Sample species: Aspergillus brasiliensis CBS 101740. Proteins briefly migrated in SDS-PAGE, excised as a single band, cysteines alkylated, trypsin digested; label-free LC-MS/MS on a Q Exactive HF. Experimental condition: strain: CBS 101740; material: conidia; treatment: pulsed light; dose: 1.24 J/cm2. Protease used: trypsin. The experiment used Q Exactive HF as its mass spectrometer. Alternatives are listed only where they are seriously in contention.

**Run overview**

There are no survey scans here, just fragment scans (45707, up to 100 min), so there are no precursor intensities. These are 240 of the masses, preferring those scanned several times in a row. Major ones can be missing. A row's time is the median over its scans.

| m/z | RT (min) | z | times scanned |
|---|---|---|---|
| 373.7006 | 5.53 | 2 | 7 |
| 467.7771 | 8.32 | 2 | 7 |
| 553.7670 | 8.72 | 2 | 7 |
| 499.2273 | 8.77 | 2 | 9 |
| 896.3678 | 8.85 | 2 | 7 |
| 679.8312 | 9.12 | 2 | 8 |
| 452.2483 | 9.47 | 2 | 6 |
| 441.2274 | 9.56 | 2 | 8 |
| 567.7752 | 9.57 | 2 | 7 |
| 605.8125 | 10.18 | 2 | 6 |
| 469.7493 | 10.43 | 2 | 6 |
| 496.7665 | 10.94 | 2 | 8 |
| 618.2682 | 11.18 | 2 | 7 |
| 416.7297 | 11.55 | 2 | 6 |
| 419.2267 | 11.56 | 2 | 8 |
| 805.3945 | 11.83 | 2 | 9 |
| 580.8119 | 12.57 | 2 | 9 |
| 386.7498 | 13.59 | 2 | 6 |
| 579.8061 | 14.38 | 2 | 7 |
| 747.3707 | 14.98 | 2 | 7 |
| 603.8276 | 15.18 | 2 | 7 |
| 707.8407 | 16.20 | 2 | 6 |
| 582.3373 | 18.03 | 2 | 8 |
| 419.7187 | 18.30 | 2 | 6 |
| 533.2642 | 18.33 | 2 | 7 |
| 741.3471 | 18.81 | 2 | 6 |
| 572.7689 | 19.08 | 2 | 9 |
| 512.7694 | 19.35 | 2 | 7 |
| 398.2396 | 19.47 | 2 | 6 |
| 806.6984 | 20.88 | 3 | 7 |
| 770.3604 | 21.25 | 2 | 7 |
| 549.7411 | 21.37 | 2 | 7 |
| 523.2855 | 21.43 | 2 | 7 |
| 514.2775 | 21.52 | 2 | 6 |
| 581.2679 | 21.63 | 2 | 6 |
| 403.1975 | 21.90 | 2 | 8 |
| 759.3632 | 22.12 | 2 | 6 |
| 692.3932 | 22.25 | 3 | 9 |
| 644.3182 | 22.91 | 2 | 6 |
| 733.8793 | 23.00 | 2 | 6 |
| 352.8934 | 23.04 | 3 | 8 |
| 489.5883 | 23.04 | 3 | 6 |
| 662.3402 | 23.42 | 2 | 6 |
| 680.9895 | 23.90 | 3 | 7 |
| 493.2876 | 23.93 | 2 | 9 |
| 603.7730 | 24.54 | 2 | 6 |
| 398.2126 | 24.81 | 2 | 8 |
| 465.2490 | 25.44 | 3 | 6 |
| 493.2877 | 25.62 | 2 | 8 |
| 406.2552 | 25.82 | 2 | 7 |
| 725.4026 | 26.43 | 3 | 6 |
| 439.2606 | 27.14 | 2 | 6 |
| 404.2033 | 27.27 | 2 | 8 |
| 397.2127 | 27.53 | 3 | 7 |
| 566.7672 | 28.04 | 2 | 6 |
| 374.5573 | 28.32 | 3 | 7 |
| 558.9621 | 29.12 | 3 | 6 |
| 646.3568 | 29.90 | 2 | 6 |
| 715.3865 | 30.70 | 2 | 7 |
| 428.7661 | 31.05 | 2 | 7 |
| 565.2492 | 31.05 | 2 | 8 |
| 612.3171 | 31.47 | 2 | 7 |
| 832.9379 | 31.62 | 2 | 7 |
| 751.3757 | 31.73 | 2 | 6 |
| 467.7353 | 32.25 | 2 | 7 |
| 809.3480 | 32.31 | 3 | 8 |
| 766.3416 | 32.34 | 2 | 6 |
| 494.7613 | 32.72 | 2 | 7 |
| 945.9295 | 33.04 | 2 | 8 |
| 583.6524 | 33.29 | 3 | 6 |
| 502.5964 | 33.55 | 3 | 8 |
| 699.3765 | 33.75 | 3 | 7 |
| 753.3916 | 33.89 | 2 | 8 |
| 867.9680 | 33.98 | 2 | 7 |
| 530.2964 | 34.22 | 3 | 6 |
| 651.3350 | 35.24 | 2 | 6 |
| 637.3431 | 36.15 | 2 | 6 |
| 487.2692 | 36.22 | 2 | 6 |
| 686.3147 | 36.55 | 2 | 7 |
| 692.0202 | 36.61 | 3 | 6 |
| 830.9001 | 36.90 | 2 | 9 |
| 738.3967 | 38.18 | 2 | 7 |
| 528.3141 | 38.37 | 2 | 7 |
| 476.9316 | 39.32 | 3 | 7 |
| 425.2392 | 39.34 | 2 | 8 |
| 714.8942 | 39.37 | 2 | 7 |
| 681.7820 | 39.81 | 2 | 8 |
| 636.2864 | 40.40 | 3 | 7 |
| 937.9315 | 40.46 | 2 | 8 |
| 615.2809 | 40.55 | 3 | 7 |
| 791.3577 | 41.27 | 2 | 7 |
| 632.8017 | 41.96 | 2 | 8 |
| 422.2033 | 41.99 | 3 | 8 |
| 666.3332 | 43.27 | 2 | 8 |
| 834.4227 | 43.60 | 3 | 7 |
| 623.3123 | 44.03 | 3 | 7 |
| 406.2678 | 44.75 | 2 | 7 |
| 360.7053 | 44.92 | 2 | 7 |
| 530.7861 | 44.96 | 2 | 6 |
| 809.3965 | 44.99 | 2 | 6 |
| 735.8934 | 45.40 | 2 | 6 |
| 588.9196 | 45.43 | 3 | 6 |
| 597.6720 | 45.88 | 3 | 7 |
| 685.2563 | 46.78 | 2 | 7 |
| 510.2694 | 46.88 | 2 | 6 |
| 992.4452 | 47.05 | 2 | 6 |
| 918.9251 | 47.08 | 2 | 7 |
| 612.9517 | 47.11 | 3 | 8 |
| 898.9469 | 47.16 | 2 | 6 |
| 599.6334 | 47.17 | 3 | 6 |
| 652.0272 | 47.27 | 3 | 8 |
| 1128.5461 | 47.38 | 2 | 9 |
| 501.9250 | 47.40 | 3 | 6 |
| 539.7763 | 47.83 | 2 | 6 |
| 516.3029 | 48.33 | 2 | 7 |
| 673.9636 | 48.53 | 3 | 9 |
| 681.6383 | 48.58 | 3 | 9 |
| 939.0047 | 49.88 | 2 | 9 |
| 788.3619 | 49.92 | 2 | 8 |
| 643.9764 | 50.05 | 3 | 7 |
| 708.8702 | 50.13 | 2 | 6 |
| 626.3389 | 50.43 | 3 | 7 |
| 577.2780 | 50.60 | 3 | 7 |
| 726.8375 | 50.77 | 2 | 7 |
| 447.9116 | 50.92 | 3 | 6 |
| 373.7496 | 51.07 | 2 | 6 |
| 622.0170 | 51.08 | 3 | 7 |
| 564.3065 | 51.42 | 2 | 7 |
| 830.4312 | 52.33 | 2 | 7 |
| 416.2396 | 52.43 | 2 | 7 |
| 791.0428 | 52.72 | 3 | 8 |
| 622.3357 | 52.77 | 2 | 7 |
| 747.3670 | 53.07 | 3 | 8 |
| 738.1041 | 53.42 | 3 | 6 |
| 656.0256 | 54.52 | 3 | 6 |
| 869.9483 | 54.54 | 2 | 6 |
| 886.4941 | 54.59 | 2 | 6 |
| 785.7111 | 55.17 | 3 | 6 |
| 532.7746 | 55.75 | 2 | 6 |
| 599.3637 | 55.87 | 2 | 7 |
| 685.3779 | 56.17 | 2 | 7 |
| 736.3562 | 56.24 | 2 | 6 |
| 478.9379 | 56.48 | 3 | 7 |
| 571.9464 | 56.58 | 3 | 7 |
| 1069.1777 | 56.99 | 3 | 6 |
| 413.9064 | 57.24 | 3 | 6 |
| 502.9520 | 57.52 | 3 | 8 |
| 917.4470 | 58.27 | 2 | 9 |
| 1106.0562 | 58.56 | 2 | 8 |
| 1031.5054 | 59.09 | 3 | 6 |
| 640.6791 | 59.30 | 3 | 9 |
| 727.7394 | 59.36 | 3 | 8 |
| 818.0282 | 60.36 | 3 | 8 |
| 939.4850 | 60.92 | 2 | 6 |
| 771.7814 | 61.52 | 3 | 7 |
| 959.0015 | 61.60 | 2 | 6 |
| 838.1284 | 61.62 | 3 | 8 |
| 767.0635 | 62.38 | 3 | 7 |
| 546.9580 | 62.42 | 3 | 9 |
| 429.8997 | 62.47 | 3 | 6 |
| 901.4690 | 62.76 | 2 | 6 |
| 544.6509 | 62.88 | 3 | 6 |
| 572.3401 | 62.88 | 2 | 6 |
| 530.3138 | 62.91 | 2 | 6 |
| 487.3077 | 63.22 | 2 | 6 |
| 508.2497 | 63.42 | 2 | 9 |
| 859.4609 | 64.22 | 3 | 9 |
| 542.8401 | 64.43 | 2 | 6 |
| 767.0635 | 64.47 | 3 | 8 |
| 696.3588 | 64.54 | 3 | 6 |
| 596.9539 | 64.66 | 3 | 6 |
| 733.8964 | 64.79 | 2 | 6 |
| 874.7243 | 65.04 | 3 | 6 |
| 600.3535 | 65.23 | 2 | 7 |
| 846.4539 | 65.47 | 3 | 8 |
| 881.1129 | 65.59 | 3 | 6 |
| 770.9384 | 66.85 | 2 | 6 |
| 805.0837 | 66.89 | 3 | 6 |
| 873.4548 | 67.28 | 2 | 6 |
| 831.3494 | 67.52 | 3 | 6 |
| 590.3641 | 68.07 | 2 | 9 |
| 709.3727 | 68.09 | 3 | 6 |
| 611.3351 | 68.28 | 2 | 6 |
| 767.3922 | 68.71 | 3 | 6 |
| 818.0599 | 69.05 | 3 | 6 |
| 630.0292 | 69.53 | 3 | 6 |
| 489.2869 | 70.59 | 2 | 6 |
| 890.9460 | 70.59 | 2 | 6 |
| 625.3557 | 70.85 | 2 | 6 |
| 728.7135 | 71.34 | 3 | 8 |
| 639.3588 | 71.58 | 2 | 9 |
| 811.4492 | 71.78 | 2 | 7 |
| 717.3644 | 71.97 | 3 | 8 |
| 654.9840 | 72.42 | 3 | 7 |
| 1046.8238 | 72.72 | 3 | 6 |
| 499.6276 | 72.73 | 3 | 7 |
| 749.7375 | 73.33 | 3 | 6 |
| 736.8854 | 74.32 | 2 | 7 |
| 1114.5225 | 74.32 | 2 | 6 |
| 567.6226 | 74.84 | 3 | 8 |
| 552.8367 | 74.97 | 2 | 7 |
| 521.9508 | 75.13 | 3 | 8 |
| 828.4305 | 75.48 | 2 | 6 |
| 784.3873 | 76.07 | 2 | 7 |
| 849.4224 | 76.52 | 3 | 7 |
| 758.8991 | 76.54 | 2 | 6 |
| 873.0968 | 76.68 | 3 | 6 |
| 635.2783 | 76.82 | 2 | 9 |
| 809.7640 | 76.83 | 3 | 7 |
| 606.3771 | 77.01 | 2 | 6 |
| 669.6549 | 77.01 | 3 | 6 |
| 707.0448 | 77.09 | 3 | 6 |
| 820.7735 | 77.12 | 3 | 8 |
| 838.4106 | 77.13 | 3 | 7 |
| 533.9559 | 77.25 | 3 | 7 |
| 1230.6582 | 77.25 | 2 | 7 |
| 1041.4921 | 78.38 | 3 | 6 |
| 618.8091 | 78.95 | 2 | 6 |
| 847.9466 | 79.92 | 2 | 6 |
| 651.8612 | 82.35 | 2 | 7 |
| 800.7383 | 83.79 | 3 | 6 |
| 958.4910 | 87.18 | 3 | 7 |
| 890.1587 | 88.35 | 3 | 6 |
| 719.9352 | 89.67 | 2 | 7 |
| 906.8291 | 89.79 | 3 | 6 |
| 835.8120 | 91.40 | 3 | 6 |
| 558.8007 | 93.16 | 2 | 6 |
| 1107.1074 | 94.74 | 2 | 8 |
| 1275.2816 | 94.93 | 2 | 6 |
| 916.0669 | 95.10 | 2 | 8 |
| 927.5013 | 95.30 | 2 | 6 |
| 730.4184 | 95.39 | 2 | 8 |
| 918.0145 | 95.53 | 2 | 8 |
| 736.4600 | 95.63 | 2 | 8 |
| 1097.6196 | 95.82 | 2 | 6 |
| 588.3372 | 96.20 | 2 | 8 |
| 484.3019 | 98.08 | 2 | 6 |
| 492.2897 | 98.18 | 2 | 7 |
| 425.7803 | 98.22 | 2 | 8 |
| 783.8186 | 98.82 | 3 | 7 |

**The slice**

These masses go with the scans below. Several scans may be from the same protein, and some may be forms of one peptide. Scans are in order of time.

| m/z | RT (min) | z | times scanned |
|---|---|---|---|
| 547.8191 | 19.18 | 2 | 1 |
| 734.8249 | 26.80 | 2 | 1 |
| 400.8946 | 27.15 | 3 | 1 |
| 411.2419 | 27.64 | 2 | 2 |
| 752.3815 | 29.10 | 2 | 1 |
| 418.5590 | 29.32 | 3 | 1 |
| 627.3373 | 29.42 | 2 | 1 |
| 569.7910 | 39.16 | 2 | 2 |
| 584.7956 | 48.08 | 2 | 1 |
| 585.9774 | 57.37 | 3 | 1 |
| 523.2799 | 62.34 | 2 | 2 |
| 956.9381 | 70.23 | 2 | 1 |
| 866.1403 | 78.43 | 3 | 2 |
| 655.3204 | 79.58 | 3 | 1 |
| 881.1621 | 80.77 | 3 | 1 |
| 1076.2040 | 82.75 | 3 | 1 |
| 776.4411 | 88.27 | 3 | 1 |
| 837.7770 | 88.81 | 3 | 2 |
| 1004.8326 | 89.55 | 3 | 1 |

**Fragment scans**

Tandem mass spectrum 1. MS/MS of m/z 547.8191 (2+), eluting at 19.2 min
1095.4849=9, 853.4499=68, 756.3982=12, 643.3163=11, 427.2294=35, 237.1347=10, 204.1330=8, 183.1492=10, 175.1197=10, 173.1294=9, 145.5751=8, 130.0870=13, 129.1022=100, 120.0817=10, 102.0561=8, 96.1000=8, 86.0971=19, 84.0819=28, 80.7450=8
Best match: KLPLDQAGPR (confidence 0.90)
Protein: GTP-binding protein ypt5 (ASPBRDRAFT_55883, A0A1L9UHQ0)
Marked peaks:
1095.4849=9 (unknown), 853.4499=68 (y8+), 756.3982=12 (y7+), 643.3163=11 (y6+), 427.2294=35 (y8++), 237.1347=10 (unknown), 204.1330=8 (unknown), 183.1492=10 (unknown), 175.1197=10 (y1+), 173.1294=9 (unknown), 145.5751=8 (unknown), 130.0870=13 (unknown), 129.1022=100 (unknown), 120.0817=10 (unknown), 102.0561=8 (unknown), 96.1000=8 (unknown), 86.0971=19 (immonium L/I), 84.0819=28 (immonium K-NH3), 80.7450=8 (unknown)

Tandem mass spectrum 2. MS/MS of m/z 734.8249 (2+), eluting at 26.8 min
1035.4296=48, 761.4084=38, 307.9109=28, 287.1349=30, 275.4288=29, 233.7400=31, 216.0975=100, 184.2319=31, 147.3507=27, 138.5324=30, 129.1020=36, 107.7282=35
Best match: SQAFEEDDEVTAK (confidence 0.90)
Protein: Rad21/Rec8-like protein N-terminal domain-containing protein (ASPBRDRAFT_26033, A0A1L9UV21)
Marked peaks:
1035.4296=48 (y9+), 761.4084=38 (unknown), 307.9109=28 (unknown), 287.1349=30 (b3+), 275.4288=29 (unknown), 233.7400=31 (unknown), 216.0975=100 (b2+), 184.2319=31 (unknown), 147.3507=27 (unknown), 138.5324=30 (unknown), 129.1020=36 (y1-H2O+), 107.7282=35 (unknown)

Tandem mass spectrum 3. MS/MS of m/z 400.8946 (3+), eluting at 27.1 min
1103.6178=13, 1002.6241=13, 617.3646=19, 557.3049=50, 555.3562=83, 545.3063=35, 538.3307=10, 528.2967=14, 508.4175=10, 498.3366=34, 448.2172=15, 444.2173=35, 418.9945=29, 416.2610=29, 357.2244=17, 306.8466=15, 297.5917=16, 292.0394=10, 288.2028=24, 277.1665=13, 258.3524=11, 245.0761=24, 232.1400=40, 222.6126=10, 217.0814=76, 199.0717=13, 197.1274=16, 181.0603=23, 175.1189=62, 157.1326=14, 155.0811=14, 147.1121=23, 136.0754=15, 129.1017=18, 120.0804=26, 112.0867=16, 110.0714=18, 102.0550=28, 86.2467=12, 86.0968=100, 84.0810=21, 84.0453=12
Best match: GRTELVEAIGR (confidence 0.99)
Protein: NmrA-like domain-containing protein (ASPBRDRAFT_436159, A0A1L9U2R2)
Marked peaks:
1103.6178=13 (unknown), 1002.6241=13 (unknown), 617.3646=19 (unknown), 557.3049=50 (b5+), 555.3562=83 (unknown), 545.3063=35 (y5+), 538.3307=10 (unknown), 528.2967=14 (unknown), 508.4175=10 (unknown), 498.3366=34 (unknown), 448.2172=15 (unknown), 444.2173=35 (b4+), 418.9945=29 (unknown), 416.2610=29 (y4+), 357.2244=17 (unknown), 306.8466=15 (unknown), 297.5917=16 (unknown), 292.0394=10 (unknown), 288.2028=24 (unknown), 277.1665=13 (unknown), 258.3524=11 (unknown), 245.0761=24 (unknown), 232.1400=40 (y2+), 222.6126=10 (b4++), 217.0814=76 (unknown), 199.0717=13 (unknown), 197.1274=16 (unknown), 181.0603=23 (unknown), 175.1189=62 (y1+), 157.1326=14 (unknown), 155.0811=14 (unknown), 147.1121=23 (unknown), 136.0754=15 (unknown), 129.1017=18 (unknown), 120.0804=26 (unknown), 112.0867=16 (immonium R-NH3), 110.0714=18 (unknown), 102.0550=28 (immonium E), 86.2467=12 (unknown), 86.0968=100 (immonium L/I), 84.0810=21 (unknown), 84.0453=12 (immonium E-H2O)

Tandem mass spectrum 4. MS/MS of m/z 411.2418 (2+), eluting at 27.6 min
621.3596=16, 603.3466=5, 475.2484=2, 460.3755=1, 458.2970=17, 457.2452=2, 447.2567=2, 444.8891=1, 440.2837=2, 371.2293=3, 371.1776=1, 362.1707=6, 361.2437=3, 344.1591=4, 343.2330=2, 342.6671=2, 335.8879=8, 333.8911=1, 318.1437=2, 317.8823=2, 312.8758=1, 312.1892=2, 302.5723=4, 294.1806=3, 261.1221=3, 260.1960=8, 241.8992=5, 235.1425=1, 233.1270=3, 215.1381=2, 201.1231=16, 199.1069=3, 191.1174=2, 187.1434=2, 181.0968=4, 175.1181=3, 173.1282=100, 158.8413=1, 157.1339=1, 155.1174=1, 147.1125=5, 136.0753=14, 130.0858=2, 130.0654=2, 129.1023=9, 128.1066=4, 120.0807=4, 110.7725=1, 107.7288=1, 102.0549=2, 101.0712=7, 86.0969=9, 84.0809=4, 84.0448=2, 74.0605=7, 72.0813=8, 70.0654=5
Best match: TVYPTLK (confidence 0.99)
Protein: DJ-1/PfpI domain-containing protein (ASPBRDRAFT_81985, A0A1L9UMH2)
Marked peaks:
621.3596=16 (y5+), 603.3466=5 (y5-H2O+), 475.2484=2 (unknown), 460.3755=1 (unknown), 458.2970=17 (y4+), 457.2452=2 (unknown), 447.2567=2 (unknown), 444.8891=1 (unknown), 440.2837=2 (y4-H2O+), 371.2293=3 (unknown), 371.1776=1 (unknown), 362.1707=6 (int YPT), 361.2437=3 (y3+), 344.1591=4 (int YPT-H2O), 343.2330=2 (y3-H2O+), 342.6671=2 (unknown), 335.8879=8 (unknown), 333.8911=1 (unknown), 318.1437=2 (unknown), 317.8823=2 (unknown), 312.8758=1 (unknown), 312.1892=2 (int PTL), 302.5723=4 (unknown), 294.1806=3 (int PTL-H2O), 261.1221=3 (int YP), 260.1960=8 (y2+), 241.8992=5 (unknown), 235.1425=1 (unknown), 233.1270=3 (int YP-CO), 215.1381=2 (int TL), 201.1231=16 (b2+), 199.1069=3 (int PT), 191.1174=2 (unknown), 187.1434=2 (int TL-CO), 181.0968=4 (int PT-H2O), 175.1181=3 (unknown), 173.1282=100 (a2+), 158.8413=1 (unknown), 157.1339=1 (unknown), 155.1174=1 (unknown), 147.1125=5 (y1+), 136.0753=14 (immonium Y), 130.0858=2 (y1-NH3+), 130.0654=2 (unknown), 129.1023=9 (y1-H2O+), 128.1066=4 (unknown), 120.0807=4 (unknown), 110.7725=1 (unknown), 107.7288=1 (unknown), 102.0549=2 (unknown), 101.0712=7 (unknown), 86.0969=9 (immonium L/I), 84.0809=4 (immonium K-NH3), 84.0448=2 (unknown), 74.0605=7 (a1+), 72.0813=8 (immonium V), 70.0654=5 (immonium P)

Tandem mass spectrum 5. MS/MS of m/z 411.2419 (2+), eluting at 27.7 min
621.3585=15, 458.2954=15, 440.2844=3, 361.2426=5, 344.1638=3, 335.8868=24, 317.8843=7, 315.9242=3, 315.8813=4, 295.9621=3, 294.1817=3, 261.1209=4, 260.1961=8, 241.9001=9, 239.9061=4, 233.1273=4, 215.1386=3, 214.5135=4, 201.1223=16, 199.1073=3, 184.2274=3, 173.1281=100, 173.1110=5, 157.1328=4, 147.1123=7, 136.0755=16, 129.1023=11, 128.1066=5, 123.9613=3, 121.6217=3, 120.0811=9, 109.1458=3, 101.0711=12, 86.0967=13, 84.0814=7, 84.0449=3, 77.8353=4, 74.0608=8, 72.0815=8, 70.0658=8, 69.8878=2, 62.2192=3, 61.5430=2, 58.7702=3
The same precursor as scan 4 and at about the same time. Shared peaks include that scan's b2+, y1+, y2+, y3+, y4+ and y5+.
Best match: TVYPTLK (confidence 0.98)
Protein: DJ-1/PfpI domain-containing protein (ASPBRDRAFT_81985, A0A1L9UMH2)
Marked peaks:
621.3585=15 (y5+), 458.2954=15 (y4+), 440.2844=3 (y4-H2O+), 361.2426=5 (y3+), 344.1638=3 (unknown), 335.8868=24 (unknown), 317.8843=7 (unknown), 315.9242=3 (unknown), 315.8813=4 (unknown), 295.9621=3 (unknown), 294.1817=3 (unknown), 261.1209=4 (int YP), 260.1961=8 (y2+), 241.9001=9 (unknown), 239.9061=4 (unknown), 233.1273=4 (int YP-CO), 215.1386=3 (int TL), 214.5135=4 (unknown), 201.1223=16 (b2+), 199.1073=3 (int PT), 184.2274=3 (unknown), 173.1281=100 (a2+), 173.1110=5 (unknown), 157.1328=4 (unknown), 147.1123=7 (y1+), 136.0755=16 (immonium Y), 129.1023=11 (y1-H2O+), 128.1066=5 (unknown), 123.9613=3 (unknown), 121.6217=3 (unknown), 120.0811=9 (unknown), 109.1458=3 (unknown), 101.0711=12 (unknown), 86.0967=13 (immonium L/I), 84.0814=7 (immonium K-NH3), 84.0449=3 (unknown), 77.8353=4 (unknown), 74.0608=8 (a1+), 72.0815=8 (immonium V), 70.0658=8 (immonium P), 69.8878=2 (unknown), 62.2192=3 (unknown), 61.5430=2 (unknown), 58.7702=3 (unknown)

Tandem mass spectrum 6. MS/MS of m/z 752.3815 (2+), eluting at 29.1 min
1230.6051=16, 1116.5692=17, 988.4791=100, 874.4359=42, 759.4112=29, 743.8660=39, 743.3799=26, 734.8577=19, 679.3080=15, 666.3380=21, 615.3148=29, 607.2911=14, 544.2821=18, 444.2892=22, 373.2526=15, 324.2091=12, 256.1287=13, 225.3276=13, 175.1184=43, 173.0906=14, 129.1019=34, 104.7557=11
Best match: ATTNKNDWEAVVR (confidence 0.99)
Protein: DJ-1/PfpI domain-containing protein (ASPBRDRAFT_81985, A0A1L9UMH2)
Marked peaks:
1230.6051=16 (y10+), 1116.5692=17 (y9+), 988.4791=100 (y8+), 874.4359=42 (y7+), 759.4112=29 (y6+), 743.8660=39 (p-NH3++), 743.3799=26 (p-H2O++), 734.8577=19 (unknown), 679.3080=15 (unknown), 666.3380=21 (y11++), 615.3148=29 (unknown), 607.2911=14 (y10-NH3++), 544.2821=18 (unknown), 444.2892=22 (y4+), 373.2526=15 (y3+), 324.2091=12 (unknown), 256.1287=13 (b3-H2O+), 225.3276=13 (unknown), 175.1184=43 (y1+), 173.0906=14 (b2+), 129.1019=34 (unknown), 104.7557=11 (unknown)

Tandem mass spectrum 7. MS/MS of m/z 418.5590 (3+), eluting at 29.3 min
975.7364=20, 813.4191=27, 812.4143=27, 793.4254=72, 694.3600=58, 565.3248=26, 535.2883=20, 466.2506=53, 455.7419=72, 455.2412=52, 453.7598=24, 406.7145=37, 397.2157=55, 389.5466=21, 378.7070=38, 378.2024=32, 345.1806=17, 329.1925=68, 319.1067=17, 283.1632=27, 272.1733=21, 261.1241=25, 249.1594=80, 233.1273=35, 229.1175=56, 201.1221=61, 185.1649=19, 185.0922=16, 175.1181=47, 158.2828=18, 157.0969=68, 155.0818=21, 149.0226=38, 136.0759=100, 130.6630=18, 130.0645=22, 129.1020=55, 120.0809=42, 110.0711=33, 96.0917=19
Best match: SPYIVEVHGPR (confidence 0.99)
Protein: NmrA-like domain-containing protein (ASPBRDRAFT_436159, A0A1L9U2R2)
Marked peaks:
975.7364=20 (unknown), 813.4191=27 (unknown), 812.4143=27 (unknown), 793.4254=72 (y7+), 694.3600=58 (y6+), 565.3248=26 (y5+), 535.2883=20 (y9++), 466.2506=53 (y4+), 455.7419=72 (unknown), 455.2412=52 (unknown), 453.7598=24 (y8++), 406.7145=37 (unknown), 397.2157=55 (y7++), 389.5466=21 (y10+++), 378.7070=38 (unknown), 378.2024=32 (unknown), 345.1806=17 (unknown), 329.1925=68 (y3+), 319.1067=17 (unknown), 283.1632=27 (y5++), 272.1733=21 (y2+), 261.1241=25 (int PY), 249.1594=80 (unknown), 233.1273=35 (int PY-CO), 229.1175=56 (int VE), 201.1221=61 (int VE-CO), 185.1649=19 (unknown), 185.0922=16 (b2+), 175.1181=47 (y1+), 158.2828=18 (unknown), 157.0969=68 (a2+), 155.0818=21 (int GP), 149.0226=38 (unknown), 136.0759=100 (immonium Y), 130.6630=18 (unknown), 130.0645=22 (unknown), 129.1020=55 (unknown), 120.0809=42 (unknown), 110.0711=33 (immonium H), 96.0917=19 (unknown)

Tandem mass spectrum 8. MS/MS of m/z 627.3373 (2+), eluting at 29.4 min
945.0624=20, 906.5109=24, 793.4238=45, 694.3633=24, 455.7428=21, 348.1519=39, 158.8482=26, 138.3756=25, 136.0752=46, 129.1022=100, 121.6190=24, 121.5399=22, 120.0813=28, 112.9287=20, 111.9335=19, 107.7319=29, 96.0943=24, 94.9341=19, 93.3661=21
Best match: SPYIVEVHGPR (confidence 0.90)
Protein: NmrA-like domain-containing protein (ASPBRDRAFT_436159, A0A1L9U2R2)
Marked peaks:
945.0624=20 (unknown), 906.5109=24 (y8+), 793.4238=45 (y7+), 694.3633=24 (y6+), 455.7428=21 (unknown), 348.1519=39 (b3+), 158.8482=26 (unknown), 138.3756=25 (unknown), 136.0752=46 (immonium Y), 129.1022=100 (unknown), 121.6190=24 (unknown), 121.5399=22 (unknown), 120.0813=28 (unknown), 112.9287=20 (unknown), 111.9335=19 (unknown), 107.7319=29 (unknown), 96.0943=24 (unknown), 94.9341=19 (unknown), 93.3661=21 (unknown)

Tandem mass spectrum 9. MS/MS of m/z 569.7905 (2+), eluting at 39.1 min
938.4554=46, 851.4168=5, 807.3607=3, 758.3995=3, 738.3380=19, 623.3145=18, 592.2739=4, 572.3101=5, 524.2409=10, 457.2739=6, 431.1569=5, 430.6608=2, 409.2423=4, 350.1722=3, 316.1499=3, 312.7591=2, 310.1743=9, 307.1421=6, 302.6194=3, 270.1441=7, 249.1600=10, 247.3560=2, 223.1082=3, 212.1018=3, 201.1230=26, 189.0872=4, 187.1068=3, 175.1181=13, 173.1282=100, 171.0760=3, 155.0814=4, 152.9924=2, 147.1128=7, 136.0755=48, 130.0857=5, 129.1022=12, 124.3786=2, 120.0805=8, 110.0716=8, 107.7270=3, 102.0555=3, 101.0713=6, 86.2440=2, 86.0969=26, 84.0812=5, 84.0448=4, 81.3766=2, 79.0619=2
Best match: TVSIDVGYER (confidence 0.99)
Protein: Actin (ASPBRDRAFT_44667, A0A1L9UFP9)
Marked peaks:
938.4554=46 (y8+), 851.4168=5 (y7+), 807.3607=3 (unknown), 758.3995=3 (unknown), 738.3380=19 (y6+), 623.3145=18 (y5+), 592.2739=4 (unknown), 572.3101=5 (unknown), 524.2409=10 (y4+), 457.2739=6 (unknown), 431.1569=5 (unknown), 430.6608=2 (unknown), 409.2423=4 (unknown), 350.1722=3 (unknown), 316.1499=3 (int SID), 312.7591=2 (unknown), 310.1743=9 (unknown), 307.1421=6 (unknown), 302.6194=3 (unknown), 270.1441=7 (b3-H2O+), 249.1600=10 (unknown), 247.3560=2 (unknown), 223.1082=3 (unknown), 212.1018=3 (unknown), 201.1230=26 (b2+), 189.0872=4 (unknown), 187.1068=3 (int VS), 175.1181=13 (y1+), 173.1282=100 (a2+), 171.0760=3 (unknown), 155.0814=4 (unknown), 152.9924=2 (unknown), 147.1128=7 (unknown), 136.0755=48 (immonium Y), 130.0857=5 (unknown), 129.1022=12 (unknown), 124.3786=2 (unknown), 120.0805=8 (unknown), 110.0716=8 (unknown), 107.7270=3 (unknown), 102.0555=3 (immonium E), 101.0713=6 (unknown), 86.2440=2 (unknown), 86.0969=26 (immonium L/I), 84.0812=5 (unknown), 84.0448=4 (immonium E-H2O), 81.3766=2 (unknown), 79.0619=2 (unknown)

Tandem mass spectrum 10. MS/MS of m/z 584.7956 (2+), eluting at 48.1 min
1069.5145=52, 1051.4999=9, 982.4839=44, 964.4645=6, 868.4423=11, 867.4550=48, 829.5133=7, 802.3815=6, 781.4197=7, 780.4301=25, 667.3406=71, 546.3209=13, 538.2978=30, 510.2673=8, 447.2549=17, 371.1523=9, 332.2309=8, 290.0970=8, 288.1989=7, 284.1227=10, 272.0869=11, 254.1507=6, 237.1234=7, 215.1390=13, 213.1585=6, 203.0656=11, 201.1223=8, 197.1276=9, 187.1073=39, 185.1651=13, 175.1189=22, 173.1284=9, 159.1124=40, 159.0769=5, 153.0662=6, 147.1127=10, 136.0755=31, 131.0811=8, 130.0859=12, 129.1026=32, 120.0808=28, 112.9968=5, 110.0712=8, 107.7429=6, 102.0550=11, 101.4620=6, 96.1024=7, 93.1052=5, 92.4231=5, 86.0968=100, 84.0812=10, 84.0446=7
Best match: VSDSIESYIR (confidence 0.99)
Protein: Clathrin heavy chain (ASPBRDRAFT_75887, A0A1L9UI58)
Marked peaks:
1069.5145=52 (y9+), 1051.4999=9 (y9-H2O+), 982.4839=44 (y8+), 964.4645=6 (y8-H2O+), 868.4423=11 (unknown), 867.4550=48 (y7+), 829.5133=7 (unknown), 802.3815=6 (unknown), 781.4197=7 (unknown), 780.4301=25 (y6+), 667.3406=71 (y5+), 546.3209=13 (unknown), 538.2978=30 (y4+), 510.2673=8 (unknown), 447.2549=17 (unknown), 371.1523=9 (b4-H2O+), 332.2309=8 (unknown), 290.0970=8 (int SDS), 288.1989=7 (unknown), 284.1227=10 (b3-H2O+), 272.0869=11 (int SDS-H2O), 254.1507=6 (unknown), 237.1234=7 (unknown), 215.1390=13 (unknown), 213.1585=6 (unknown), 203.0656=11 (int SD), 201.1223=8 (int SI), 197.1276=9 (unknown), 187.1073=39 (b2+), 185.1651=13 (unknown), 175.1189=22 (y1+), 173.1284=9 (int SI-CO), 159.1124=40 (a2+), 159.0769=5 (unknown), 153.0662=6 (unknown), 147.1127=10 (unknown), 136.0755=31 (immonium Y), 131.0811=8 (unknown), 130.0859=12 (unknown), 129.1026=32 (unknown), 120.0808=28 (unknown), 112.9968=5 (unknown), 110.0712=8 (unknown), 107.7429=6 (unknown), 102.0550=11 (immonium E), 101.4620=6 (unknown), 96.1024=7 (unknown), 93.1052=5 (unknown), 92.4231=5 (unknown), 86.0968=100 (immonium L/I), 84.0812=10 (unknown), 84.0446=7 (immonium E-H2O)

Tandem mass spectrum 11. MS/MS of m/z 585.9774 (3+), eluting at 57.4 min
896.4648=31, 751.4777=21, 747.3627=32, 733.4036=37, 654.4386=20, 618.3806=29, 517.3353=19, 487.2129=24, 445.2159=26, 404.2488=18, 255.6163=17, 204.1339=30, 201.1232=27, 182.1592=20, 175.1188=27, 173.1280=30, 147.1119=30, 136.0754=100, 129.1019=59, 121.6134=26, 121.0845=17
Best match: FLKENDLYDTLTVGK (confidence 0.99)
Protein: Clathrin heavy chain (ASPBRDRAFT_75887, A0A1L9UI58)
Marked peaks:
896.4648=31 (y8+), 751.4777=21 (unknown), 747.3627=32 (b6+), 733.4036=37 (y7+), 654.4386=20 (unknown), 618.3806=29 (y6+), 517.3353=19 (y5+), 487.2129=24 (int KEND), 445.2159=26 (unknown), 404.2488=18 (y4+), 255.6163=17 (unknown), 204.1339=30 (y2+), 201.1232=27 (int TV), 182.1592=20 (unknown), 175.1188=27 (unknown), 173.1280=30 (int TV-CO), 147.1119=30 (y1+), 136.0754=100 (immonium Y), 129.1019=59 (y1-H2O+), 121.6134=26 (unknown), 121.0845=17 (unknown)

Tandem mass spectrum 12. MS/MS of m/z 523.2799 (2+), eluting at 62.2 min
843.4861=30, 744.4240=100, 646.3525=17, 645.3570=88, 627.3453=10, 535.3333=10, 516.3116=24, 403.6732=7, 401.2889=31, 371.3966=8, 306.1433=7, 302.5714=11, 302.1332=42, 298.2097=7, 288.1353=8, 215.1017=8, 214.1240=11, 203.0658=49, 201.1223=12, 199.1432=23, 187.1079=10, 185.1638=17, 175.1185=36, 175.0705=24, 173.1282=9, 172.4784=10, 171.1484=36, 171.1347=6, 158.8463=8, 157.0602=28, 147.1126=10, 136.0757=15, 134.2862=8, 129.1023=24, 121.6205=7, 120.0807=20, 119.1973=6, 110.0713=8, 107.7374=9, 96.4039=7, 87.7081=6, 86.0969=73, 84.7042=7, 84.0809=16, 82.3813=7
Best match: SDVVEDLLR (confidence 0.99)
Protein: Clathrin heavy chain (ASPBRDRAFT_75887, A0A1L9UI58)
Marked peaks:
843.4861=30 (y7+), 744.4240=100 (y6+), 646.3525=17 (unknown), 645.3570=88 (y5+), 627.3453=10 (y5-H2O+), 535.3333=10 (unknown), 516.3116=24 (y4+), 403.6732=7 (unknown), 401.2889=31 (y3+), 371.3966=8 (unknown), 306.1433=7 (unknown), 302.5714=11 (unknown), 302.1332=42 (b3+), 298.2097=7 (unknown), 288.1353=8 (unknown), 215.1017=8 (int DV), 214.1240=11 (unknown), 203.0658=49 (b2+), 201.1223=12 (unknown), 199.1432=23 (int VV), 187.1079=10 (int DV-CO), 185.1638=17 (unknown), 175.1185=36 (y1+), 175.0705=24 (a2+), 173.1282=9 (unknown), 172.4784=10 (unknown), 171.1484=36 (int VV-CO), 171.1347=6 (unknown), 158.8463=8 (unknown), 157.0602=28 (unknown), 147.1126=10 (unknown), 136.0757=15 (unknown), 134.2862=8 (unknown), 129.1023=24 (unknown), 121.6205=7 (unknown), 120.0807=20 (unknown), 119.1973=6 (unknown), 110.0713=8 (unknown), 107.7374=9 (unknown), 96.4039=7 (unknown), 87.7081=6 (unknown), 86.0969=73 (immonium L/I), 84.7042=7 (unknown), 84.0809=16 (unknown), 82.3813=7 (unknown)

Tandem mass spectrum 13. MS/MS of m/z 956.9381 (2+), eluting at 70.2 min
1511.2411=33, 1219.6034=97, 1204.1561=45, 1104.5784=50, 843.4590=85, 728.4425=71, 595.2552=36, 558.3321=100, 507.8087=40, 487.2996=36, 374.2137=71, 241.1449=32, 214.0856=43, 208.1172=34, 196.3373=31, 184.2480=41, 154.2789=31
Best match: DSVDNYDNFDAVALAQR (confidence 0.90)
Protein: Clathrin heavy chain (ASPBRDRAFT_75887, A0A1L9UI58)
Marked peaks:
1511.2411=33 (unknown), 1219.6034=97 (y11+), 1204.1561=45 (unknown), 1104.5784=50 (y10+), 843.4590=85 (y8+), 728.4425=71 (y7+), 595.2552=36 (unknown), 558.3321=100 (y5+), 507.8087=40 (unknown), 487.2996=36 (y4+), 374.2137=71 (y3+), 241.1449=32 (unknown), 214.0856=43 (unknown), 208.1172=34 (unknown), 196.3373=31 (unknown), 184.2480=41 (unknown), 154.2789=31 (unknown)

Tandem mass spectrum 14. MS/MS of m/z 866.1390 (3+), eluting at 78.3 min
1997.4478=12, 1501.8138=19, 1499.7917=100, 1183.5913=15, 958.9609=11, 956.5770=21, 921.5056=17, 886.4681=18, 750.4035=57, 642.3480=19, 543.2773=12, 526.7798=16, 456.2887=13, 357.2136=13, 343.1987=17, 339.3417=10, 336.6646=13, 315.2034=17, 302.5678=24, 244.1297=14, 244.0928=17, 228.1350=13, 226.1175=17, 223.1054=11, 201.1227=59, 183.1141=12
Best match: SLVDQVIATAVPESTEPDKVSIAVK (confidence 0.90)
Protein: Clathrin heavy chain (ASPBRDRAFT_75887, A0A1L9UI58)
Marked peaks:
1997.4478=12 (unknown), 1501.8138=19 (unknown), 1499.7917=100 (y14+), 1183.5913=15 (unknown), 958.9609=11 (unknown), 956.5770=21 (y9+), 921.5056=17 (y18++), 886.4681=18 (unknown), 750.4035=57 (y14++), 642.3480=19 (b6+), 543.2773=12 (b5+), 526.7798=16 (unknown), 456.2887=13 (unknown), 357.2136=13 (int IATA), 343.1987=17 (int DKV), 339.3417=10 (unknown), 336.6646=13 (unknown), 315.2034=17 (int KVS), 302.5678=24 (unknown), 244.1297=14 (int DK), 244.0928=17 (int DQ), 228.1350=13 (int QV), 226.1175=17 (unknown), 223.1054=11 (unknown), 201.1227=59 (b2+), 183.1141=12 (b2-H2O+)

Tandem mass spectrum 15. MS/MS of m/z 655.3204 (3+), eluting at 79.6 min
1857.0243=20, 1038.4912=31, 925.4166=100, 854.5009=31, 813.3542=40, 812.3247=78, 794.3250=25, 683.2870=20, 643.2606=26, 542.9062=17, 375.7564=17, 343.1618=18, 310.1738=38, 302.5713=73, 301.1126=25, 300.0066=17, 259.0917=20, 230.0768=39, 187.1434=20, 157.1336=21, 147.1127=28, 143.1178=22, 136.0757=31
Best match: AVNDAINDLLIEEEDYK (confidence 0.90)
Protein: Clathrin heavy chain (ASPBRDRAFT_75887, A0A1L9UI58)
Marked peaks:
1857.0243=20 (unknown), 1038.4912=31 (y8+), 925.4166=100 (y7+), 854.5009=31 (unknown), 813.3542=40 (unknown), 812.3247=78 (y6+), 794.3250=25 (y6-H2O+), 683.2870=20 (y5+), 643.2606=26 (unknown), 542.9062=17 (unknown), 375.7564=17 (unknown), 343.1618=18 (int IND), 310.1738=38 (y2+), 302.5713=73 (unknown), 301.1126=25 (int NDA), 300.0066=17 (unknown), 259.0917=20 (int EE), 230.0768=39 (int ND), 187.1434=20 (unknown), 157.1336=21 (unknown), 147.1127=28 (y1+), 143.1178=22 (a2+), 136.0757=31 (immonium Y)

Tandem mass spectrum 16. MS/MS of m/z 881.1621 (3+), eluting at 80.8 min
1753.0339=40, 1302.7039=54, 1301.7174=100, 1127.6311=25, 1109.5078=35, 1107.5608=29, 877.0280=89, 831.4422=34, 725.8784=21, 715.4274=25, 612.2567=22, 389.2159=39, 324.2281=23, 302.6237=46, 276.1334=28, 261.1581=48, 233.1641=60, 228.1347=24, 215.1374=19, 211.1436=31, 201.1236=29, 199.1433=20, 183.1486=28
Best match: IFQASDNIPLIKPFLLNVQTQNK (confidence 0.60)
Protein: Clathrin heavy chain (ASPBRDRAFT_75887, A0A1L9UI58), if the peptide is right
Marked peaks:
1753.0339=40 (y15+), 1302.7039=54 (unknown), 1301.7174=100 (y11+), 1127.6311=25 (unknown), 1109.5078=35 (unknown), 1107.5608=29 (unknown), 877.0280=89 (y15++), 831.4422=34 (y7+), 725.8784=21 (unknown), 715.4274=25 (unknown), 612.2567=22 (unknown), 389.2159=39 (b3+), 324.2281=23 (int IPL), 302.6237=46 (unknown), 276.1334=28 (int FQ), 261.1581=48 (b2+), 233.1641=60 (a2+), 228.1347=24 (int NI), 215.1374=19 (unknown), 211.1436=31 (int IP), 201.1236=29 (unknown), 199.1433=20 (unknown), 183.1486=28 (int IP-CO)

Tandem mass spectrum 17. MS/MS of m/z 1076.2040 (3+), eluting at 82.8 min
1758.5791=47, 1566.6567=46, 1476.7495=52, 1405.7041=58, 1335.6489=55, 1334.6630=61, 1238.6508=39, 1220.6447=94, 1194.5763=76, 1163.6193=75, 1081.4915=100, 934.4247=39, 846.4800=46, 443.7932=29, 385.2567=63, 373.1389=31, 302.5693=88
Best match: RGTEDLDFFIGDEALAAANGPGYAINYPIR (confidence 0.90)
Protein: Actin (ASPBRDRAFT_44667, A0A1L9UFP9)
Marked peaks:
1758.5791=47 (unknown), 1566.6567=46 (unknown), 1476.7495=52 (y14+), 1405.7041=58 (y13+), 1335.6489=55 (unknown), 1334.6630=61 (y12+), 1238.6508=39 (unknown), 1220.6447=94 (y11+), 1194.5763=76 (b10+), 1163.6193=75 (y10+), 1081.4915=100 (b9+), 934.4247=39 (b8+), 846.4800=46 (y7+), 443.7932=29 (unknown), 385.2567=63 (y3+), 373.1389=31 (unknown), 302.5693=88 (unknown)

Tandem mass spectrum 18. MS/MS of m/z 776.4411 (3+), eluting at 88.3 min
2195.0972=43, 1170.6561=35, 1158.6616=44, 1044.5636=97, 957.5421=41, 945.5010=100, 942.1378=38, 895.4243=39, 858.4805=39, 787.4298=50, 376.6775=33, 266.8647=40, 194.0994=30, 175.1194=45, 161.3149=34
Best match: KVNNFIAAVNVLVENIVSIDR (confidence 0.90)
Protein: Clathrin heavy chain (ASPBRDRAFT_75887, A0A1L9UI58)
Marked peaks:
2195.0972=43 (unknown), 1170.6561=35 (b11+), 1158.6616=44 (unknown), 1044.5636=97 (y9+), 957.5421=41 (b9+), 945.5010=100 (y8+), 942.1378=38 (unknown), 895.4243=39 (unknown), 858.4805=39 (b8+), 787.4298=50 (unknown), 376.6775=33 (unknown), 266.8647=40 (unknown), 194.0994=30 (unknown), 175.1194=45 (y1+), 161.3149=34 (unknown)

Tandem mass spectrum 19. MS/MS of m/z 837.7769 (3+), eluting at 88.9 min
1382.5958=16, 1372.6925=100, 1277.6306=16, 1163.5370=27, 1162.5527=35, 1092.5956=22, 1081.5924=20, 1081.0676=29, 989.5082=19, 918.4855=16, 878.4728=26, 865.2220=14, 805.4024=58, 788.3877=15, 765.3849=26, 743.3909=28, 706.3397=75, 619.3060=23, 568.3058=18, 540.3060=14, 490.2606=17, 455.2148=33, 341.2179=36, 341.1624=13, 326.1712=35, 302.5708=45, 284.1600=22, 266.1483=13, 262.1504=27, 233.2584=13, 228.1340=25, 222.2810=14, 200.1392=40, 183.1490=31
Best match: NLLSTVDPSVIPIDELVSEVESR (confidence 0.99)
Protein: Clathrin heavy chain (ASPBRDRAFT_75887, A0A1L9UI58)
Marked peaks:
1382.5958=16 (unknown), 1372.6925=100 (y12+), 1277.6306=16 (unknown), 1163.5370=27 (unknown), 1162.5527=35 (y10+), 1092.5956=22 (unknown), 1081.5924=20 (unknown), 1081.0676=29 (unknown), 989.5082=19 (unknown), 918.4855=16 (y8+), 878.4728=26 (unknown), 865.2220=14 (unknown), 805.4024=58 (y7+), 788.3877=15 (unknown), 765.3849=26 (unknown), 743.3909=28 (b7+), 706.3397=75 (y6+), 619.3060=23 (y5+), 568.3058=18 (unknown), 540.3060=14 (unknown), 490.2606=17 (y4+), 455.2148=33 (int PIDE), 341.2179=36 (b3+), 341.1624=13 (unknown), 326.1712=35 (int PID), 302.5708=45 (unknown), 284.1600=22 (int PSV), 266.1483=13 (int PSV-H2O), 262.1504=27 (y2+), 233.2584=13 (unknown), 228.1340=25 (b2+), 222.2810=14 (unknown), 200.1392=40 (a2+), 183.1490=31 (unknown)

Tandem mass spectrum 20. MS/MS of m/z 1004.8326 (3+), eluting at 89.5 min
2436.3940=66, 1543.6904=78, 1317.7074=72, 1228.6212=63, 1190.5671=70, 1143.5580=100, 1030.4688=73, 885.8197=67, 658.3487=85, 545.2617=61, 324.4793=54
Best match: LDPTESINNMGTLVVHFLDAADLPSADR at M+1 (confidence 0.60)
Protein: Tricalbin (ASPBRDRAFT_34995, A0A1L9U4F8), if the peptide is right
Marked peaks:
2436.3940=66 (unknown), 1543.6904=78 (unknown), 1317.7074=72 (unknown), 1228.6212=63 (y23++), 1190.5671=70 (unknown), 1143.5580=100 (y11+), 1030.4688=73 (y10+), 885.8197=67 (unknown), 658.3487=85 (y6+), 545.2617=61 (y5+), 324.4793=54 (unknown)

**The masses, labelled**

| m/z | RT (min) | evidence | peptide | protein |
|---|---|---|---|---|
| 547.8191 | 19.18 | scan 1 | KLPLDQAGPR | GTP-binding protein ypt5 (A0A1L9UHQ0) |
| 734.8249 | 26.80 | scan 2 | SQAFEEDDEVTAK | Rad21/Rec8-like protein N-terminal domain-containing protein (A0A1L9UV21) |
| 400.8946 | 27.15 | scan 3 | GRTELVEAIGR | NmrA-like domain-containing protein (A0A1L9U2R2) |
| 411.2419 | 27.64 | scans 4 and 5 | TVYPTLK | DJ-1/PfpI domain-containing protein (A0A1L9UMH2) |
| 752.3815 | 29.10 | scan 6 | ATTNKNDWEAVVR | DJ-1/PfpI domain-containing protein (A0A1L9UMH2) |
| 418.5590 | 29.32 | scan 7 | SPYIVEVHGPR | NmrA-like domain-containing protein (A0A1L9U2R2) |
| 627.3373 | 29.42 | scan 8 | SPYIVEVHGPR | NmrA-like domain-containing protein (A0A1L9U2R2) |
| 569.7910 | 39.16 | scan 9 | TVSIDVGYER | Actin (A0A1L9UFP9) |
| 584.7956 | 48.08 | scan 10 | VSDSIESYIR | Clathrin heavy chain (A0A1L9UI58) |
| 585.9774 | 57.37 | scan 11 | FLKENDLYDTLTVGK | Clathrin heavy chain (A0A1L9UI58) |
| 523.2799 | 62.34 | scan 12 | SDVVEDLLR | Clathrin heavy chain (A0A1L9UI58) |
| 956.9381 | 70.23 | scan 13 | DSVDNYDNFDAVALAQR | Clathrin heavy chain (A0A1L9UI58) |
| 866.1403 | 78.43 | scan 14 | SLVDQVIATAVPESTEPDKVSIAVK | Clathrin heavy chain (A0A1L9UI58) |
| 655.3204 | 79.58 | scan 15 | AVNDAINDLLIEEEDYK | Clathrin heavy chain (A0A1L9UI58) |
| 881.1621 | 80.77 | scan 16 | IFQASDNIPLIKPFLLNVQTQNK (uncertain) | Clathrin heavy chain (A0A1L9UI58), if the peptide is right |
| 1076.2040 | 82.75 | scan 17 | RGTEDLDFFIGDEALAAANGPGYAINYPIR | Actin (A0A1L9UFP9) |
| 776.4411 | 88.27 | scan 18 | KVNNFIAAVNVLVENIVSIDR | Clathrin heavy chain (A0A1L9UI58) |
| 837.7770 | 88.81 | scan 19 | NLLSTVDPSVIPIDELVSEVESR | Clathrin heavy chain (A0A1L9UI58) |
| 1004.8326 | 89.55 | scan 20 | LDPTESINNMGTLVVHFLDAADLPSADR at M+1 (uncertain) | Tricalbin (A0A1L9U4F8), if the peptide is right |

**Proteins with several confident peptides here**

- Scans 3, 7 and 8: 2 peptides of NmrA-like domain-containing protein (ASPBRDRAFT_436159, A0A1L9U2R2). These scans cover residues 205-215 and 289-299 of its 304 residues.
- Scans 4, 5 and 6: 2 peptides of DJ-1/PfpI domain-containing protein (ASPBRDRAFT_81985, A0A1L9UMH2). These scans cover residues 115-121 and 144-156 of its 225 residues.
- Scans 9 and 17: 2 peptides of Actin (ASPBRDRAFT_44667, A0A1L9UFP9). These scans cover residues 75-104 and 286-295 of its 439 residues.
- Scans 10, 11, 12, 13, 14, 15, 18 and 19: 8 peptides of Clathrin heavy chain (ASPBRDRAFT_75887, A0A1L9UI58). These scans cover residues 835-857, 898-912, 974-998, 1079-1099, 1126-1135, 1467-1483, 1487-1503 and 1552-1560 of its 1679 residues. Scan 16 may belong here too.